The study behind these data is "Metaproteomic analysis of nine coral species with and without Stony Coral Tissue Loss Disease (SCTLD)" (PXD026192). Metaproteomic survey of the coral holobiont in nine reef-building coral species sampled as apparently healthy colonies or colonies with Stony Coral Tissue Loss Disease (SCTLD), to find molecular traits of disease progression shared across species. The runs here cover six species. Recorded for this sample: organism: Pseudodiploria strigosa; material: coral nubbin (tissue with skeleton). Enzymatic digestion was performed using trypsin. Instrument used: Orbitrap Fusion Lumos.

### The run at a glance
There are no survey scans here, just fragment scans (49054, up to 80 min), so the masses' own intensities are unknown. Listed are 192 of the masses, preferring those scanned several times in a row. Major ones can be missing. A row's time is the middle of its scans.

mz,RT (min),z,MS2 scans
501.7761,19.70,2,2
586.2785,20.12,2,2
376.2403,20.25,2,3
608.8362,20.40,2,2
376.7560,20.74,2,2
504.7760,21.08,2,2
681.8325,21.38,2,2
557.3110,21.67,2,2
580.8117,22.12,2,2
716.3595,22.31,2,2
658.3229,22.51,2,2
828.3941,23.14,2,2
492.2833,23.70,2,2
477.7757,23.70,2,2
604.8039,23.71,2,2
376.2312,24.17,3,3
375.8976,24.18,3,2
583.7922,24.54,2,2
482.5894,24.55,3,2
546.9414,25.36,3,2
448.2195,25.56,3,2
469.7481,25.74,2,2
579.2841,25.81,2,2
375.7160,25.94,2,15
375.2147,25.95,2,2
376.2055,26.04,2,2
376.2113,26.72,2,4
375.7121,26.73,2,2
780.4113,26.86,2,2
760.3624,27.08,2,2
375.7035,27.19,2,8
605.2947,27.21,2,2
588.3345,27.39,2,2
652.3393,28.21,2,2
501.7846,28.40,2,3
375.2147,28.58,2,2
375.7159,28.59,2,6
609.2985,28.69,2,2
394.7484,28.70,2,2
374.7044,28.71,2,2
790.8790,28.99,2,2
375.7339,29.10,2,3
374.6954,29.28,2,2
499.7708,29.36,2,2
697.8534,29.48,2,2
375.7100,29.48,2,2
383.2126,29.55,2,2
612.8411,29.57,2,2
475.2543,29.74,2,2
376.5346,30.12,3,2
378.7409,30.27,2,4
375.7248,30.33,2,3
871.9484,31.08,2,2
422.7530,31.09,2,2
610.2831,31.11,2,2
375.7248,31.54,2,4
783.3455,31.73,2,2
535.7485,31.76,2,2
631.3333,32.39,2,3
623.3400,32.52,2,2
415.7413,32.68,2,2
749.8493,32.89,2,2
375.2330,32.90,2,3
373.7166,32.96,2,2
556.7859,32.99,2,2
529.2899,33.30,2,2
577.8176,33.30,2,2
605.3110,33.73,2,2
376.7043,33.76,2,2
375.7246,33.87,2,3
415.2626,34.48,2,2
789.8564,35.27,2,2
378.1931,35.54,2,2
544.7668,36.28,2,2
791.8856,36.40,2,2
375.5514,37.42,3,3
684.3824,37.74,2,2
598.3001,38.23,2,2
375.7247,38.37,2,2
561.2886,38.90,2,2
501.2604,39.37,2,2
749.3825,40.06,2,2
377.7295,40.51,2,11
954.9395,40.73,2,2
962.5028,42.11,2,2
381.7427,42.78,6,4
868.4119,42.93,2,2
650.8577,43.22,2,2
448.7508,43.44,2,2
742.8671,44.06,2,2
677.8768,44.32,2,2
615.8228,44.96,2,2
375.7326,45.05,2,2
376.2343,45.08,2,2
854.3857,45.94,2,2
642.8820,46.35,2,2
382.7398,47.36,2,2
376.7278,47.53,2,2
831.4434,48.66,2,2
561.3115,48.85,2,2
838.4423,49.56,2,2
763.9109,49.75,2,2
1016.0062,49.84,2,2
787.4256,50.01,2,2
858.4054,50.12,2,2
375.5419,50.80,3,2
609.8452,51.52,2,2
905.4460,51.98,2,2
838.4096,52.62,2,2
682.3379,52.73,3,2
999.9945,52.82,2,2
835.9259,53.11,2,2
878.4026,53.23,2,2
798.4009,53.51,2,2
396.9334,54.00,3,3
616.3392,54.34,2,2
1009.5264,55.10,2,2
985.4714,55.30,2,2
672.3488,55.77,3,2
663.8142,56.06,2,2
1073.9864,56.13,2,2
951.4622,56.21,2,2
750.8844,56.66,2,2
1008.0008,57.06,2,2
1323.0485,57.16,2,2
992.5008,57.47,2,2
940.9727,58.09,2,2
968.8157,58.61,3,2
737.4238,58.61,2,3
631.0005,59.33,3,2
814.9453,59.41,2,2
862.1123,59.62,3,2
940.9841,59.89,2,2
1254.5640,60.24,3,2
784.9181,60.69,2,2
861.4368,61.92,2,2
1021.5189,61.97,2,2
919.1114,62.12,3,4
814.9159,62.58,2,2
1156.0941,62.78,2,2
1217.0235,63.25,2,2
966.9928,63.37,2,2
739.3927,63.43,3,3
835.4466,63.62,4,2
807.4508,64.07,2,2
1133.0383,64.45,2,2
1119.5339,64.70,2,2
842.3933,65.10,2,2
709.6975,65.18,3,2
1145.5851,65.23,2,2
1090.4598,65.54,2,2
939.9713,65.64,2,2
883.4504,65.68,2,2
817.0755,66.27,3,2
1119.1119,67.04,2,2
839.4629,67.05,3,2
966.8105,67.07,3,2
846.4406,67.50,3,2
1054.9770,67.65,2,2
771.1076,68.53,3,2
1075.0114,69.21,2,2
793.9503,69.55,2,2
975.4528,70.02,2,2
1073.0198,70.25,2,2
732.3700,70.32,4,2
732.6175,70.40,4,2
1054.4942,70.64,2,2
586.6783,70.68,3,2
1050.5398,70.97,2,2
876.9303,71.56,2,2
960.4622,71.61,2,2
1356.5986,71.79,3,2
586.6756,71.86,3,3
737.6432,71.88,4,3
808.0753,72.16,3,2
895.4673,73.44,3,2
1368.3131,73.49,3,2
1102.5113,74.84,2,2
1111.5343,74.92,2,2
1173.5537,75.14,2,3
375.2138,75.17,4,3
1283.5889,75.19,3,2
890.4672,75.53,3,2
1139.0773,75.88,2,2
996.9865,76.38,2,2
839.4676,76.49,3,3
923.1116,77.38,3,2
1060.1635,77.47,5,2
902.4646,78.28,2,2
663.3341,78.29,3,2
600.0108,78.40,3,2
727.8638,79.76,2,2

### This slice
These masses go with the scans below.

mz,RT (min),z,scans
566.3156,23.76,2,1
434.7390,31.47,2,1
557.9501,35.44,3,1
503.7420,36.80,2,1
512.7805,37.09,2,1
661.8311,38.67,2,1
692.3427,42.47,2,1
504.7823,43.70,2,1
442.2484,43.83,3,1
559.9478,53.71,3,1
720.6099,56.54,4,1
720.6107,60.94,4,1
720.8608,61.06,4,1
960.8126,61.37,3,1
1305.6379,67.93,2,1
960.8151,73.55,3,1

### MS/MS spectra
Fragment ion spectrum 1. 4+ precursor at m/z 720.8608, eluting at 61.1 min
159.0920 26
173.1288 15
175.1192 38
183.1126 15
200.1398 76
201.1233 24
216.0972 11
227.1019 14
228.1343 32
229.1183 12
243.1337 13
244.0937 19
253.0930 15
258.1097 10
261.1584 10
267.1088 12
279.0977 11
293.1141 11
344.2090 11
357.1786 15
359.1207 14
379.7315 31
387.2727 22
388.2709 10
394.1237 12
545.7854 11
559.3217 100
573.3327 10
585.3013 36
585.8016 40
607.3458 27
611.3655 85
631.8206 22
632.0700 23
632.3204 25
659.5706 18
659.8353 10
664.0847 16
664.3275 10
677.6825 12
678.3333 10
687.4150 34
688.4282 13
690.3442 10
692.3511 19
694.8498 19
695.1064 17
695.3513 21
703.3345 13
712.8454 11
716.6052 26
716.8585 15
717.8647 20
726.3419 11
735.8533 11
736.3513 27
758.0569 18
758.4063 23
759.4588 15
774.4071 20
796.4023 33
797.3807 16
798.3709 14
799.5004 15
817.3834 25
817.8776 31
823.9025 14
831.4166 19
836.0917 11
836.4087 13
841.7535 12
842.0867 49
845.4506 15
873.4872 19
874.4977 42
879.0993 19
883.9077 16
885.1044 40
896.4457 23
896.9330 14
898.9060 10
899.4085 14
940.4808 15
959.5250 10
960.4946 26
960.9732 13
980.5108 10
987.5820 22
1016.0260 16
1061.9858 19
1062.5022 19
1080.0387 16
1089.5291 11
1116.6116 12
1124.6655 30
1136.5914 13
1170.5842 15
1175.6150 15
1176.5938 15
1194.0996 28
Interpretation: NLEHDIQALRDQ[+0.9840]LDEESDAKGDVLR (weak, 55%); else NLEHDIQ[+0.9840]ALRDQLDEESDAKGDVLR (very weak, 30%)
Fragment assignments (first sequence):
| m/z | ion |
|---|---|
| 175.12 | y1 |
| 200.14 | a2 |
| 228.13 | b2 |
| 344.21 | y6 2+ |
| 357.18 | b3 |
| 379.73 | y7 2+ |
| 387.27 | y3 |
| 559.32 | y5 |
| 631.82 | y22 4+ |
| 632.07 | y22 4+ 13C |
| 632.32 | y22 4+ 13C2 |
| 677.68 | y18 3+ |
| 687.42 | y6 |
| 692.35 | y24 4+ |
| 716.61 | p-NH3 4+ |
| 716.86 | p-NH3 4+ 13C |
| 717.86 | b12 2+ |
| 758.06 | y20 3+ |
| 774.41 | b13 2+ |
| 796.40 | y21 3+ |
| 842.09 | y22 3+ |
| 873.49 | y8 |
| 885.10 | y23 3+ |
| 896.45 | b15 2+ |
| 960.49 | y9 |
| 960.97 | b16 2+ |
| 1016.03 | y18 2+ |
| 1061.99 | b18 2+ |
| 1080.04 | y19 2+ |
| 1136.59 | y20 2+ |
| 1194.10 | y21 2+ |

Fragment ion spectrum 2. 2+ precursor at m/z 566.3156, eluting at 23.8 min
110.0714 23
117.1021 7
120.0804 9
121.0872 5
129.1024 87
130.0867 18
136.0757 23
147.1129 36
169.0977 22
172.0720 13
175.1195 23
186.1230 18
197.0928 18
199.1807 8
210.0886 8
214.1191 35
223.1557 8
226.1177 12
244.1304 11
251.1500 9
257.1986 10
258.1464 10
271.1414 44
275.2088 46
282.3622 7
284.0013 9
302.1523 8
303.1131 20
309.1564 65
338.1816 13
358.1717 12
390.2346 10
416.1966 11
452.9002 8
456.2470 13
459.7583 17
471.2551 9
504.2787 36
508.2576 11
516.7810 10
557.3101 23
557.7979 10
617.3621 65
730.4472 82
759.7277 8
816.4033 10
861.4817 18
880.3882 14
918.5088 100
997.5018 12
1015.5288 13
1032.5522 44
Interpretation: VNGMLLNDKK (very strong, 99%)
Fragment assignments:
| m/z | ion |
|---|---|
| 129.10 | y1-H2O |
| 130.09 | y1-NH3 |
| 147.11 | y1 |
| 172.07 | internal NG |
| 186.12 | a2 |
| 197.09 | b2-NH3 |
| 214.12 | b2 |
| 244.13 | internal DK |
| 257.20 | y2-H2O |
| 271.14 | b3 |
| 275.21 | y2 |
| 302.15 | internal GML |
| 303.11 | internal NGM |
| 358.17 | internal NDK |
| 390.23 | y3 |
| 416.20 | internal NGML |
| 456.25 | internal LLND |
| 459.76 | y8 2+ |
| 471.26 | internal LNDK |
| 504.28 | y4 |
| 516.78 | y9 2+ |
| 557.31 | p-H2O 2+ |
| 557.80 | p-NH3 2+ |
| 617.36 | y5 |
| 730.45 | y6 |
| 861.48 | y7 |
| 918.51 | y8 |
| 1015.53 | y9-NH3 |
| 1032.55 | y9 |

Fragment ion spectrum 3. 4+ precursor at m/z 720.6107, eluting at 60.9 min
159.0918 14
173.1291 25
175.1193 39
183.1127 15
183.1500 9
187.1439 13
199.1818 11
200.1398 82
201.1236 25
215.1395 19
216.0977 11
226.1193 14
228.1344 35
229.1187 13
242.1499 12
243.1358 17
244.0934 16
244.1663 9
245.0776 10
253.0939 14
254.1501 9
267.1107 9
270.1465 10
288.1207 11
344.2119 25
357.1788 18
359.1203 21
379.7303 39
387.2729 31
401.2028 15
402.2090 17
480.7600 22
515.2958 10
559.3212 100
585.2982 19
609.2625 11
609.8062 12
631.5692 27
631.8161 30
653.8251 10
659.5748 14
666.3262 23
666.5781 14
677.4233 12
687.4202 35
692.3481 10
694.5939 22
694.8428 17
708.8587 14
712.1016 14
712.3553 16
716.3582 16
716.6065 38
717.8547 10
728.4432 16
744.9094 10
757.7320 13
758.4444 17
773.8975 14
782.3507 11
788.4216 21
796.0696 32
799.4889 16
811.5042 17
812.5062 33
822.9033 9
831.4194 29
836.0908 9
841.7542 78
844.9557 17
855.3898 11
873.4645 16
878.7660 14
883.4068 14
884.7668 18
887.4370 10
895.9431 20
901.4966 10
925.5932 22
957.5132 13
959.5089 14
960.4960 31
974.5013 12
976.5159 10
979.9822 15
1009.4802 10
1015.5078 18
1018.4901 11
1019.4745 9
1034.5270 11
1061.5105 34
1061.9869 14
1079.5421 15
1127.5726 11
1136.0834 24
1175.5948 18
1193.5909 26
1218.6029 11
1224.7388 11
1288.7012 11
Interpretation: NLEHDIQALRDQLDEESDAKGDVLR (very strong, 99%)
Fragment assignments:
| m/z | ion |
|---|---|
| 175.12 | y1 |
| 200.14 | a2 |
| 201.12 | internal DI-CO |
| 216.10 | internal DQ-CO |
| 228.13 | b2 |
| 229.12 | internal DI |
| 242.15 | internal IQ |
| 243.14 | y4-NH3 2+ |
| 244.09 | internal DQ |
| 245.08 | internal DE |
| 253.09 | internal HD |
| 267.11 | internal EH |
| 344.21 | y6 2+ |
| 357.18 | b3 |
| 379.73 | y7 2+ |
| 387.27 | y3 |
| 480.76 | y9 2+ |
| 559.32 | y5 |
| 609.26 | b5 |
| 609.81 | y11 2+ |
| 631.57 | y22 4+ |
| 631.82 | y22 4+ 13C |
| 687.42 | y6 |
| 708.86 | b12-NH3 2+ |
| 716.36 | p-NH3 4+ |
| 716.61 | p-NH3 4+ 13C |
| 757.73 | y20 3+ |
| 758.44 | y7 |
| 773.90 | b13 2+ |
| 796.07 | y21 3+ |
| 822.90 | b14-NH3 2+ |
| 831.42 | b14 2+ |
| 841.75 | y22 3+ |
| 884.77 | y23 3+ |
| 887.44 | b15-NH3 2+ |
| 895.94 | b15 2+ |
| 979.98 | y17 2+ |
| 1015.51 | y18 2+ |
| 1034.53 | b9 |
| 1079.54 | y19 2+ |
| 1127.57 | y20-NH3 2+ |
| 1136.08 | y20 2+ |
| 1193.59 | y21 2+ |
| 1218.60 | y11 |

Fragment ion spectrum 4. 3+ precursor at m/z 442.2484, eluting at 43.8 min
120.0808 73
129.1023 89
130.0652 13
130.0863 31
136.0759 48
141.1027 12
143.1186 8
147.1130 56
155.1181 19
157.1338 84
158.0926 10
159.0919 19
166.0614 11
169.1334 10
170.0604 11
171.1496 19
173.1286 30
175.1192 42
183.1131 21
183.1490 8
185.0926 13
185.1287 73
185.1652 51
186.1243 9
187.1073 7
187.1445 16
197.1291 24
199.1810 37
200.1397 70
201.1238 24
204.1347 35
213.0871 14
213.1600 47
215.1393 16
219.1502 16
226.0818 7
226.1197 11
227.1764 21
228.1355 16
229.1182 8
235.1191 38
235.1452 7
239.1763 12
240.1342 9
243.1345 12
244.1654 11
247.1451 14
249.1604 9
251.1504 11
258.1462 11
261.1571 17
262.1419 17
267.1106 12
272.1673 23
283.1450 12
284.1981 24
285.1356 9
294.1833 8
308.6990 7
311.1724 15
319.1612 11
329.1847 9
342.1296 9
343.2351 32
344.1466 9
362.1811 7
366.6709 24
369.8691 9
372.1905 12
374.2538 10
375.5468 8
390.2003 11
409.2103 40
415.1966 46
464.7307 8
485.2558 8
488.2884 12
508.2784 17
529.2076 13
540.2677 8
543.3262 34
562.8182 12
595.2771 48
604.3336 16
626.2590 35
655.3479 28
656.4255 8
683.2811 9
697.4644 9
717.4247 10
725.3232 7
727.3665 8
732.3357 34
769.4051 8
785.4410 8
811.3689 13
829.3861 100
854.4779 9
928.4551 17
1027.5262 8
Interpretation: LALVVPHFEDGK (very strong, 99%)
Fragment assignments:
| m/z | ion |
|---|---|
| 120.08 | immonium F |
| 129.10 | y1-H2O |
| 130.09 | y1-NH3 |
| 147.11 | y1 |
| 157.13 | a2 |
| 185.13 | b2 |
| 186.12 | y2-H2O |
| 187.11 | y2-NH3 |
| 204.13 | y2 |
| 284.20 | internal ALV |
| 319.16 | y3 |
| 366.67 | y6 2+ |
| 415.20 | y7 2+ |
| 464.73 | y8 2+ |
| 529.21 | internal HFED |
| 595.28 | y5 |
| 626.26 | internal PHFED |
| 683.28 | internal PHFEDG |
| 732.34 | y6 |
| 811.37 | y7-H2O |
| 829.39 | y7 |
| 928.46 | y8 |
| 1027.53 | y9 |

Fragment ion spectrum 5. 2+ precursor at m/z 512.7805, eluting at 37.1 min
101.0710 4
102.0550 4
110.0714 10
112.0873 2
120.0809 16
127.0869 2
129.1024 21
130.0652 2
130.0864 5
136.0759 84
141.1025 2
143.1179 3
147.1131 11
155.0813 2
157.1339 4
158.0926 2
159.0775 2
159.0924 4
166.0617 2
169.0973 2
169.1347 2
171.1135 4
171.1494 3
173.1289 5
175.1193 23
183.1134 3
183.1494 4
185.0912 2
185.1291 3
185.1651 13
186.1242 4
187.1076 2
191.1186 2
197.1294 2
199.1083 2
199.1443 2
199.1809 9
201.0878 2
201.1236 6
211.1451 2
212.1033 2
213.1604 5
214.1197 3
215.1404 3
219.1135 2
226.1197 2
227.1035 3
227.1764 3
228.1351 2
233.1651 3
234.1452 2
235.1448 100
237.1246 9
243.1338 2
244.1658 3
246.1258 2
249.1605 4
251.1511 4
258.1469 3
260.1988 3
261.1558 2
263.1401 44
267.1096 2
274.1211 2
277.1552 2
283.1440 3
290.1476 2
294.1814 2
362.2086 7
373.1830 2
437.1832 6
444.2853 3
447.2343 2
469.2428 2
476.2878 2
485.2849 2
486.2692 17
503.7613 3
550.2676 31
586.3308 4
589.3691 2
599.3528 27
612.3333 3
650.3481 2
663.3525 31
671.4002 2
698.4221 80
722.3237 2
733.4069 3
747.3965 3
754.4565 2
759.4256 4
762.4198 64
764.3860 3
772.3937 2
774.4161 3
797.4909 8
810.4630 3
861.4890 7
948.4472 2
Interpretation: YVVILM[+15.9949]DR (very strong, 99%)
Fragment assignments:
| m/z | ion |
|---|---|
| 112.09 | immonium R-NH3 |
| 136.08 | immonium Y |
| 158.09 | y1-NH3 |
| 171.15 | internal VV-CO |
| 175.12 | y1 |
| 185.17 | internal VI-CO |
| 199.14 | internal VV |
| 199.18 | internal IL-CO |
| 213.16 | internal VI |
| 227.18 | internal IL |
| 235.14 | a2 |
| 263.14 | b2 |
| 290.15 | y2 |
| 362.21 | b3 |
| 373.18 | y3-CH4SO |
| 437.18 | y3 |
| 486.27 | y4-CH4SO |
| 550.27 | y4 |
| 599.35 | y5-CH4SO |
| 663.35 | y5 |
| 698.42 | y6-CH4SO |
| 762.42 | y6 |
| 797.49 | y7-CH4SO |
| 861.49 | y7 |

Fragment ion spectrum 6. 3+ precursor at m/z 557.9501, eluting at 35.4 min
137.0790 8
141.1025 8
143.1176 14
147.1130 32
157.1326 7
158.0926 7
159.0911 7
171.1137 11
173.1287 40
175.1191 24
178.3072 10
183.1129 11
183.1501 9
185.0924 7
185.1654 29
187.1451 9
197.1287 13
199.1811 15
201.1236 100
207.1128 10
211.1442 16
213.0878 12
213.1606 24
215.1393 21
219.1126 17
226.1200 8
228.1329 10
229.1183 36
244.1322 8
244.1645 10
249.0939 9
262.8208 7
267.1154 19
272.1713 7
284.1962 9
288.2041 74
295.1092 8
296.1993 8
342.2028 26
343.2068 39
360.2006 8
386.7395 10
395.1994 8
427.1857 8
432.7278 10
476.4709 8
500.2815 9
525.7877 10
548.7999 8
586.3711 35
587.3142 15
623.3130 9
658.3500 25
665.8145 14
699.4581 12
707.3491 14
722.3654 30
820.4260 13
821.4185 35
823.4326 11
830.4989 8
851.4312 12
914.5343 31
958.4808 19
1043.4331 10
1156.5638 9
Interpretation: DLLDKEHYASPDIR (very strong, 99%)
Fragment assignments:
| m/z | ion |
|---|---|
| 158.09 | y1-NH3 |
| 175.12 | y1 |
| 201.12 | a2 |
| 229.12 | b2 |
| 288.20 | y2 |
| 342.20 | b3 |
| 500.28 | y4 |
| 587.31 | y5 |
| 658.35 | y6 |
| 665.81 | y11 2+ |
| 722.37 | y12 2+ |
| 821.42 | y7 |
| 823.43 | a7 |
| 851.43 | b7 |
| 958.48 | y8 |

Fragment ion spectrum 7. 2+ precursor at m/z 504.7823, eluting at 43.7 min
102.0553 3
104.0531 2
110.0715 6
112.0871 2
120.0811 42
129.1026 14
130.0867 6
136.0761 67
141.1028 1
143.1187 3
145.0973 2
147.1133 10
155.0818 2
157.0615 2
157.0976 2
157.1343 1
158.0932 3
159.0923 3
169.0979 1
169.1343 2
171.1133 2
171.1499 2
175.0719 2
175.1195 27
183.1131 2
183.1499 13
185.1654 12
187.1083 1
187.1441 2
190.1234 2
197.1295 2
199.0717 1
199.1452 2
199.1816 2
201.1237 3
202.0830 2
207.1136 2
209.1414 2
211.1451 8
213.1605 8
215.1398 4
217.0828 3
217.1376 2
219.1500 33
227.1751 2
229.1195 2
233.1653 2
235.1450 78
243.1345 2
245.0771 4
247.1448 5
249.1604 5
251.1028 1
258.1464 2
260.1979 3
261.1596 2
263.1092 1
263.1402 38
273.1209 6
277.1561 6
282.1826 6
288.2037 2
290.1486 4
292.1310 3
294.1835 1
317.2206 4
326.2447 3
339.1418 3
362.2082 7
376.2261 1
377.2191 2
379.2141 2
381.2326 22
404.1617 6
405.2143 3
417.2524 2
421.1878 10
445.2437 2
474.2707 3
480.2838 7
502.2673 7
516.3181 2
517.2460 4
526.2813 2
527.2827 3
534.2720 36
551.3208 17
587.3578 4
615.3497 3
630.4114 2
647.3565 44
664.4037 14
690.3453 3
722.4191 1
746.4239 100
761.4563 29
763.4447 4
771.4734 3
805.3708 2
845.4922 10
Compared with scan 5, the neutral mass is about 16.00 Da lighter. The peaks in common include that scan's b2, b3, y1 and y2. Moved by the same mass: that scan's y3 to 421.19, y4 to 534.27, y5 to 647.36, y6 to 746.42, y7 to 845.49.
Interpretation: YVVILMDR (very strong, 99%)
Fragment assignments:
| m/z | ion |
|---|---|
| 104.05 | immonium M |
| 112.09 | immonium R-NH3 |
| 136.08 | immonium Y |
| 158.09 | y1-NH3 |
| 171.15 | internal VV-CO |
| 175.12 | y1 |
| 185.17 | internal VI-CO |
| 199.15 | internal VV |
| 199.18 | internal IL-CO |
| 213.16 | internal VI |
| 227.18 | internal IL |
| 235.15 | a2 |
| 263.14 | b2 |
| 273.12 | y2-NH3 |
| 290.15 | y2 |
| 326.24 | internal VIL |
| 362.21 | b3 |
| 404.16 | y3-NH3 |
| 421.19 | y3 |
| 517.25 | y4-NH3 |
| 534.27 | y4 |
| 647.36 | y5 |
| 746.42 | y6 |
| 845.49 | y7 |

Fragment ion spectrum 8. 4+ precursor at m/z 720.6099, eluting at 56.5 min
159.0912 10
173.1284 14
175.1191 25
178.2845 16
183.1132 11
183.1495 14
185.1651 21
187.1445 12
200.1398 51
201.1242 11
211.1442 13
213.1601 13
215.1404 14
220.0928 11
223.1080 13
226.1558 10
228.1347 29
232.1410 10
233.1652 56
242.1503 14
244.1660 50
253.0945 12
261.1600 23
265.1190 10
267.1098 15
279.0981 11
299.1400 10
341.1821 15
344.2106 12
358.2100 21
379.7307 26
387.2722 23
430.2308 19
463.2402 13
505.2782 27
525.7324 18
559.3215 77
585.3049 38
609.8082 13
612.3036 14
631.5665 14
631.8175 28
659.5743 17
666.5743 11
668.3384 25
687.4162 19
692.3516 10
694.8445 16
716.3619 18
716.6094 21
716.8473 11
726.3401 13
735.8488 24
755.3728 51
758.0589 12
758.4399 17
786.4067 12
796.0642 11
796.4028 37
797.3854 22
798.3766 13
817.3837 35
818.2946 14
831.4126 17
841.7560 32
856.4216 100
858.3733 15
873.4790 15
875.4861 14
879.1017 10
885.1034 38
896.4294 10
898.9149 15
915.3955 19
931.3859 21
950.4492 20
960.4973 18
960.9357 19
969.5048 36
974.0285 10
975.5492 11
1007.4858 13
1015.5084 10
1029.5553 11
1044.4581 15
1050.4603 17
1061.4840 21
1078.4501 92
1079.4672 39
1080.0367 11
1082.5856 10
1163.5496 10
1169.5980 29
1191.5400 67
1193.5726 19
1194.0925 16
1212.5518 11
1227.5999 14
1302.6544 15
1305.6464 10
The same precursor as scan 3, but 4 min earlier. Recurring here: that scan's y7, y7 2+, y11 2+, y18 2+, y21 2+, y21 3+, y22 3+ and y22 4+.
Interpretation: NLEHDIQALRDQLDEESDAKGDVLR (very strong, 99%)
Fragment assignments:
| m/z | ion |
|---|---|
| 175.12 | y1 |
| 200.14 | a2 |
| 228.13 | b2 |
| 344.21 | y6 2+ |
| 379.73 | y7 2+ |
| 387.27 | y3 |
| 559.32 | y5 |
| 609.81 | y11 2+ |
| 631.57 | y22 4+ |
| 631.82 | y22 4+ 13C |
| 687.42 | y6 |
| 716.36 | p-NH3 4+ |
| 716.61 | p-NH3 4+ 13C |
| 758.44 | y7 |
| 796.06 | y21 3+ |
| 831.41 | b14 2+ |
| 841.76 | y22 3+ |
| 873.48 | y8 |
| 960.50 | y9 |
| 1015.51 | y18 2+ |
| 1061.48 | b18 2+ |
| 1193.57 | y21 2+ |
| 1305.65 | b11 |

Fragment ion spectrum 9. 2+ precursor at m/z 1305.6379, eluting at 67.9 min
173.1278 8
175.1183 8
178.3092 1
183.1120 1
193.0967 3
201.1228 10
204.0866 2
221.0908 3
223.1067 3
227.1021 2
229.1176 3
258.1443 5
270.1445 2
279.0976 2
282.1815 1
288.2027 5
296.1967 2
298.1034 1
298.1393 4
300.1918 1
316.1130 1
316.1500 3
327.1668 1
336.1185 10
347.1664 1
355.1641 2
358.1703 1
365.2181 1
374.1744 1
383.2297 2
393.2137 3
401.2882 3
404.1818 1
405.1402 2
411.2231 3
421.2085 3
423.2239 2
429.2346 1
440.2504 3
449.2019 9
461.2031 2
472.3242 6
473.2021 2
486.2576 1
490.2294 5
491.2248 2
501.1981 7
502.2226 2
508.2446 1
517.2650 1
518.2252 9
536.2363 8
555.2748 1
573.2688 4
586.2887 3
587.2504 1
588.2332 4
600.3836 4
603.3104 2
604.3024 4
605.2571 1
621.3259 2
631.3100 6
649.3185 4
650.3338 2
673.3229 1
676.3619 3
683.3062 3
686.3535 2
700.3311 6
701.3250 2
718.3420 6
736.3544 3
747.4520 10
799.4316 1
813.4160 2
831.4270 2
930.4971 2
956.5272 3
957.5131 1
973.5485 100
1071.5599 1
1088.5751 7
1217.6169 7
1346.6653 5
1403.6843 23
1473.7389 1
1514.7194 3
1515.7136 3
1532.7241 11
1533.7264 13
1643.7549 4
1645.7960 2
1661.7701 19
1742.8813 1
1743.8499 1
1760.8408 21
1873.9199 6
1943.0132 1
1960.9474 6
Interpretation: SLGYDLSIVEEGEEDPEFEAILR (very strong, 99%)
Fragment assignments:
| m/z | ion |
|---|---|
| 173.13 | a2 |
| 175.12 | y1 |
| 183.11 | b2-H2O |
| 201.12 | b2 |
| 258.14 | b3 |
| 282.18 | internal SIV-H2O |
| 288.20 | y2 |
| 298.10 | internal EEG-H2O |
| 298.14 | internal DLS-H2O |
| 300.19 | internal SIV |
| 316.11 | internal EEG |
| 316.15 | internal DLS |
| 336.12 | internal GYD |
| 393.21 | a4 |
| 401.29 | y3 |
| 421.21 | b4 |
| 429.23 | internal DLSI |
| 449.20 | internal LGYD |
| 472.32 | y4 |
| 518.23 | b5-H2O |
| 536.24 | b5 |
| 621.33 | a6 |
| 631.31 | b6-H2O |
| 649.32 | b6 |
| 718.34 | b7-H2O |
| 736.35 | b7 |
| 831.43 | b8-H2O |
| 930.50 | b9-H2O |
| 956.53 | y8-H2O |
| 957.51 | y8-NH3 |
| 1071.56 | y9-H2O |
| 1515.71 | y13-H2O |
| 1533.73 | y13 |

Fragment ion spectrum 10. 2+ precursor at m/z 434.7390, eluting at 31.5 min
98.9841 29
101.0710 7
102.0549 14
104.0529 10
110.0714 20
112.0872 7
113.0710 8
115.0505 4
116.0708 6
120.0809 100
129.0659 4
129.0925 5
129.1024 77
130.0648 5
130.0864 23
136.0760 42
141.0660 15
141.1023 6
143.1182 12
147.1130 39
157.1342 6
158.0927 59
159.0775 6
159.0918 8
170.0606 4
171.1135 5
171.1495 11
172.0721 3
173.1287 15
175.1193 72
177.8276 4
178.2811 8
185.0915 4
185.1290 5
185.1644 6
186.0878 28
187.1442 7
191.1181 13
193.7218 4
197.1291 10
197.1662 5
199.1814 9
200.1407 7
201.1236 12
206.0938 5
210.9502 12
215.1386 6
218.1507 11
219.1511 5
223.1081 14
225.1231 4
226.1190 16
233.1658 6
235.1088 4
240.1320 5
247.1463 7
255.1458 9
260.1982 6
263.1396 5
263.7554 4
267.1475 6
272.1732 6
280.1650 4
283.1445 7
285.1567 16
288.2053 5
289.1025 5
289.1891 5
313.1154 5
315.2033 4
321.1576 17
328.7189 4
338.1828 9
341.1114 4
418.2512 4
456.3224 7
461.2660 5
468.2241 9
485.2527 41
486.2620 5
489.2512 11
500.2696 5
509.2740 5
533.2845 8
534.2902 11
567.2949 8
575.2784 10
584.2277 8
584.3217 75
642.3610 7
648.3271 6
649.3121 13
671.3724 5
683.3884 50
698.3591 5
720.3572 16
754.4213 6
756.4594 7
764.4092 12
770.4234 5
Interpretation: NAVVFYR (very strong, 99%)
Fragment assignments:
| m/z | ion |
|---|---|
| 112.09 | immonium R-NH3 |
| 120.08 | immonium F |
| 136.08 | immonium Y |
| 143.12 | internal AV-CO |
| 158.09 | a2 |
| 171.11 | internal AV |
| 175.12 | y1 |
| 186.09 | b2 |
| 219.15 | internal VF-CO |
| 247.15 | internal VF |
| 267.15 | b3-H2O |
| 285.16 | b3 |
| 321.16 | y2-NH3 |
| 338.18 | y2 |
| 468.22 | y3-NH3 |
| 485.25 | y3 |
| 509.27 | internal VVFY |
| 567.29 | y4-NH3 |
| 584.32 | y4 |
| 683.39 | y5 |
| 754.42 | y6 |

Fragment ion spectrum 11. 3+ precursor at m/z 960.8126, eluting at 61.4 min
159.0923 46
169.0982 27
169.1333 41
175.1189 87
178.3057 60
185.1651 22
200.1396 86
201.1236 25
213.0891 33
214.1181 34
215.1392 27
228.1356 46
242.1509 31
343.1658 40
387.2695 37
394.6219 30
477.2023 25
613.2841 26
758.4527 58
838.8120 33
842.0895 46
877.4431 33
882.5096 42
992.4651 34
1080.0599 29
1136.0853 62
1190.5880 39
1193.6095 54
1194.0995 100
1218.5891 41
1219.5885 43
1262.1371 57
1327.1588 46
Interpretation: NLEHDIQALRDQLDEESDAKGDVLR as its M+1 isotope (strong, 90%)
Fragment assignments:
| m/z | ion |
|---|---|
| 175.12 | y1 |
| 200.14 | a2 |
| 228.14 | b2 |
| 387.27 | y3 |
| 477.20 | b4-NH3 |
| 758.45 | y7 |
| 1136.09 | y20 2+ |
| 1193.61 | y21 2+ |
| 1218.59 | y11 |
| 1219.59 | y11 13C |
| 1262.14 | y22 2+ |

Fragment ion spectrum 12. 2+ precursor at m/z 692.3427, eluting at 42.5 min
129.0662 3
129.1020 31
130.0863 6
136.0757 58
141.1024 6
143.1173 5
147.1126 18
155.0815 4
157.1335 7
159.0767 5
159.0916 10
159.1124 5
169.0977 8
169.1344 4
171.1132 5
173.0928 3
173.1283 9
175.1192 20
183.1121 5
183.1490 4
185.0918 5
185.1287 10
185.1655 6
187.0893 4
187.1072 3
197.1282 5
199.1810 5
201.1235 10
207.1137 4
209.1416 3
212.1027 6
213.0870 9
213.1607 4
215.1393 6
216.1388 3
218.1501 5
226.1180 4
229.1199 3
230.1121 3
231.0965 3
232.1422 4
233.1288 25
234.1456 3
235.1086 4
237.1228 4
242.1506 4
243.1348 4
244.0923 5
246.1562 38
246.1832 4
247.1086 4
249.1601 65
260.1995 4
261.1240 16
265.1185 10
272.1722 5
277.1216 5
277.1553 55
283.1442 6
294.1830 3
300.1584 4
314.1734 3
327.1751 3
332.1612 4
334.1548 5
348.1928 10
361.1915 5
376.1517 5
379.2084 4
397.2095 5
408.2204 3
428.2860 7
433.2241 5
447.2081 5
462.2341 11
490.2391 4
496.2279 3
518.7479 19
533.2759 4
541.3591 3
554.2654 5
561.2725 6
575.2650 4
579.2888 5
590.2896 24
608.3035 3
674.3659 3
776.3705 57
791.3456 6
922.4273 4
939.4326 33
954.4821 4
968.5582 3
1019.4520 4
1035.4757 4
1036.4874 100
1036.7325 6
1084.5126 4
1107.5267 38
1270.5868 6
Interpretation: LYAPYWQTDAR (very strong, 99%)
Fragment assignments:
| m/z | ion |
|---|---|
| 136.08 | immonium Y |
| 141.10 | internal AP-CO |
| 159.09 | immonium W |
| 169.10 | internal AP |
| 175.12 | y1 |
| 207.11 | internal YA-CO |
| 212.10 | internal QT-H2O |
| 230.11 | internal QT |
| 233.13 | internal PY-CO |
| 235.11 | internal YA |
| 246.16 | y2 |
| 249.16 | a2 |
| 261.12 | internal PY |
| 277.16 | b2 |
| 332.16 | internal YAP |
| 348.19 | b3 |
| 462.23 | y4 |
| 518.75 | y8 2+ |
| 554.27 | y9 2+ |
| 575.27 | internal PYWQ |
| 590.29 | y5 |
| 608.30 | b5 |
| 776.37 | y6 |
| 939.43 | y7 |
| 1019.45 | y8-NH3 |
| 1036.49 | y8 |
| 1107.53 | y9 |
| 1270.59 | y10 |

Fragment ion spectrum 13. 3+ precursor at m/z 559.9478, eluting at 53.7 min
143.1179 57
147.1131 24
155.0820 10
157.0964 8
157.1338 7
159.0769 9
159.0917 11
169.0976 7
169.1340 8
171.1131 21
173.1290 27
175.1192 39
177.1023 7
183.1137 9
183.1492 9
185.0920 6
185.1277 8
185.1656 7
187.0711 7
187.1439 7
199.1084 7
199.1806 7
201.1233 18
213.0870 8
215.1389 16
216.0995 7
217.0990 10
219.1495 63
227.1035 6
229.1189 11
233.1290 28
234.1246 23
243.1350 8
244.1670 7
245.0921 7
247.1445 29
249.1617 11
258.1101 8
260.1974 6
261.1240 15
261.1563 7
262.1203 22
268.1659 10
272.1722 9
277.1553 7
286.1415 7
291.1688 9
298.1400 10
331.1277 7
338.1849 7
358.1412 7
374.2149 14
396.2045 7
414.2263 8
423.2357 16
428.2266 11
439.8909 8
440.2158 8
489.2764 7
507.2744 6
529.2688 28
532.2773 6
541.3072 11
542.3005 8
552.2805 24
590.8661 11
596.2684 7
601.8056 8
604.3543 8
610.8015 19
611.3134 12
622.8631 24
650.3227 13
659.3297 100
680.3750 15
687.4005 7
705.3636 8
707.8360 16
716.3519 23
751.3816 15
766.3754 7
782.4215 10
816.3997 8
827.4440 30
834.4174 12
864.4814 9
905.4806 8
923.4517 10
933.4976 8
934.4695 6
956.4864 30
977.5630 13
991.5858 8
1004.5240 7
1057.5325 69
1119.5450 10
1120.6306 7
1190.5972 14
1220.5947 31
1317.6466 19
Interpretation: VFNPYTEFKEFTR (very strong, 99%)
Fragment assignments:
| m/z | ion |
|---|---|
| 175.12 | y1 |
| 219.15 | a2 |
| 247.14 | b2 |
| 414.23 | y6 2+ |
| 423.24 | y3 |
| 439.89 | y10 3+ |
| 529.27 | y8 2+ |
| 552.28 | y4 |
| 610.80 | y9 2+ |
| 650.32 | y10-H2O 2+ |
| 659.33 | y10 2+ |
| 680.38 | y5 |
| 707.84 | y11-NH3 2+ |
| 716.35 | y11 2+ |
| 766.38 | internal PYTEFK |
| 827.44 | y6 |
| 956.49 | y7 |
| 1057.53 | y8 |
| 1220.59 | y9 |
| 1317.65 | y10 |

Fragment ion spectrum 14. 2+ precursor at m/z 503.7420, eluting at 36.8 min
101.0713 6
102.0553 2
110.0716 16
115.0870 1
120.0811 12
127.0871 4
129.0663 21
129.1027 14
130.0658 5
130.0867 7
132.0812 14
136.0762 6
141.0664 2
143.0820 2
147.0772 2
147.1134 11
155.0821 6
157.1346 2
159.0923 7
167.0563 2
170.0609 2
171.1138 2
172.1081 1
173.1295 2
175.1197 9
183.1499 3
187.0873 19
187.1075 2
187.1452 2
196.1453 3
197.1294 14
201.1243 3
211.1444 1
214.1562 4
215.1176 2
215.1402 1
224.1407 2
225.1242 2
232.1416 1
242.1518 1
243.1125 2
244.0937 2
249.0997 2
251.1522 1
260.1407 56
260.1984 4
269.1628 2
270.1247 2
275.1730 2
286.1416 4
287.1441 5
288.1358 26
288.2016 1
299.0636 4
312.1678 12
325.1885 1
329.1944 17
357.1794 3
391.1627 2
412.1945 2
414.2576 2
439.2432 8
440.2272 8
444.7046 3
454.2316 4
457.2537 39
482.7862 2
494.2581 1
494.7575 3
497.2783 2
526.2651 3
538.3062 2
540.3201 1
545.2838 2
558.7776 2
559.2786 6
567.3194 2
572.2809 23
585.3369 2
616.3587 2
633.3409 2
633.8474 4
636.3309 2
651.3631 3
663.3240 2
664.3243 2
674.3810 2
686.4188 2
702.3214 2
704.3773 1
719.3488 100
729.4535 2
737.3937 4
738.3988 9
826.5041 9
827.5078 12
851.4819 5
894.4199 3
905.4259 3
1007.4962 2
Interpretation: TWFN[+0.9840]QPGR (very strong, 99%)
Fragment assignments:
| m/z | ion |
|---|---|
| 101.07 | immonium Q |
| 120.08 | immonium F |
| 127.09 | internal PG-CO |
| 155.08 | internal PG |
| 159.09 | immonium W |
| 175.12 | y1 |
| 215.12 | y2-NH3 |
| 232.14 | y2 |
| 244.09 | internal N[+0.9840]Q |
| 260.14 | a2 |
| 270.12 | b2-H2O |
| 288.14 | b2 |
| 312.17 | y3-NH3 |
| 329.19 | y3 |
| 391.16 | internal FN[+0.9840]Q |
| 439.24 | y4-H2O |
| 440.23 | y4-NH3 |
| 444.70 | y7-NH3 2+ |
| 457.25 | y4 |
| 572.28 | y5 |
| 702.32 | y6-NH3 |
| 719.35 | y6 |
| 905.43 | y7 |

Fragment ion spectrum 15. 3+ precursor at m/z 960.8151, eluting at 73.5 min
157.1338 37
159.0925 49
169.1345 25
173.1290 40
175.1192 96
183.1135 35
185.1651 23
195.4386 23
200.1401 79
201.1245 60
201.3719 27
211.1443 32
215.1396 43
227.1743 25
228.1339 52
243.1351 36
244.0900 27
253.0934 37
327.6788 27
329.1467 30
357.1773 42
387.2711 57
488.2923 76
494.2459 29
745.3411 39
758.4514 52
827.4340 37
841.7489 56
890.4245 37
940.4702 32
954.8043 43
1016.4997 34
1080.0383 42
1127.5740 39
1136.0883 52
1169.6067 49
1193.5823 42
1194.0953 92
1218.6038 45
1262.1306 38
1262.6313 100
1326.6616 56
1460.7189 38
Interpretation: NLEHDIQALRDQLDEESDAKGDVLR as its M+1 isotope (strong, 90%)
Fragment assignments:
| m/z | ion |
|---|---|
| 175.12 | y1 |
| 200.14 | a2 |
| 228.13 | b2 |
| 243.14 | y4-NH3 2+ |
| 357.18 | b3 |
| 387.27 | y3 |
| 758.45 | y7 |
| 841.75 | y22 3+ |
| 954.80 | p-NH3 3+ |
| 1016.50 | b9-H2O |
| 1127.57 | y20-NH3 2+ |
| 1136.09 | y20 2+ |
| 1193.58 | y21 2+ |
| 1218.60 | y11 |
| 1262.13 | y22 2+ |
| 1262.63 | y22 2+ 13C |
| 1326.66 | y23 2+ |

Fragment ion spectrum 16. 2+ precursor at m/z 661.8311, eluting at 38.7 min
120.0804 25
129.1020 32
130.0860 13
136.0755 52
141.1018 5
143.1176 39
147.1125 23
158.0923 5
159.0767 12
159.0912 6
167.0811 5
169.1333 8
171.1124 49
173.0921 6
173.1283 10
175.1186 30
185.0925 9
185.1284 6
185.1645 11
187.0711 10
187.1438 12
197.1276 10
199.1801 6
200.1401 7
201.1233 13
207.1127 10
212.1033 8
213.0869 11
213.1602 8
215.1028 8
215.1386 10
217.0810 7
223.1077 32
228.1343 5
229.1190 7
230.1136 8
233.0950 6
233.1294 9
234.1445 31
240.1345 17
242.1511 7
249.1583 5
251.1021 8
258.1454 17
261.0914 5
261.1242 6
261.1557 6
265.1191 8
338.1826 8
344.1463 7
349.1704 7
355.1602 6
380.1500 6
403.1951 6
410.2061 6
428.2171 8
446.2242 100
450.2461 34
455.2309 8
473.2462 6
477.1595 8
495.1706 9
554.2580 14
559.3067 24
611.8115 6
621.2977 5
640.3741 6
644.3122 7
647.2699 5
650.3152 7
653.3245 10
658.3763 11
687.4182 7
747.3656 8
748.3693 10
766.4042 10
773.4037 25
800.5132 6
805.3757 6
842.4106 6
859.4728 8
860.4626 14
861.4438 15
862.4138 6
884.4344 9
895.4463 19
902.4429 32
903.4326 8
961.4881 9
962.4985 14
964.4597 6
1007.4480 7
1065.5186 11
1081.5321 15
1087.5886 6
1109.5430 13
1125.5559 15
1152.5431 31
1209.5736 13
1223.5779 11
Interpretation: LGAGEELVSEYR (very strong, 99%)
Fragment assignments:
| m/z | ion |
|---|---|
| 136.08 | immonium Y |
| 143.12 | a2 |
| 158.09 | y1-NH3 |
| 171.11 | b2 |
| 175.12 | y1 |
| 242.15 | b3 |
| 338.18 | y2 |
| 410.21 | b5-H2O |
| 428.22 | b5 |
| 554.26 | y4 |
| 653.32 | y5 |
| 766.40 | y6 |
| 895.45 | y7 |
| 1007.45 | y8-NH3 |
| 1081.53 | y9 |
| 1152.54 | y10 |
| 1209.57 | y11 |

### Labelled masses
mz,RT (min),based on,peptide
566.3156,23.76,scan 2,VNGMLLNDKK
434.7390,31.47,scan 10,NAVVFYR
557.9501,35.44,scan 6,DLLDKEHYASPDIR
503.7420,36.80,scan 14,TWFN[+0.9840]QPGR
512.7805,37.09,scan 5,YVVILM[+15.9949]DR
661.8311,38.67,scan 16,LGAGEELVSEYR
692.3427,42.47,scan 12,LYAPYWQTDAR
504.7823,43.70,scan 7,YVVILMDR
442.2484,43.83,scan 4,LALVVPHFEDGK
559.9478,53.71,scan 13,VFNPYTEFKEFTR
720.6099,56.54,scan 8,NLEHDIQALRDQLDEESDAKGDVLR
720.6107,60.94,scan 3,NLEHDIQALRDQLDEESDAKGDVLR
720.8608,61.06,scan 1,NLEHDIQALRDQ[+0.9840]LDEESDAKGDVLR (site uncertain)
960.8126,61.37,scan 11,NLEHDIQALRDQLDEESDAKGDVLR as its M+1 isotope
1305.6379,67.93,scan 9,SLGYDLSIVEEGEEDPEFEAILR
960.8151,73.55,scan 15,NLEHDIQALRDQLDEESDAKGDVLR as its M+1 isotope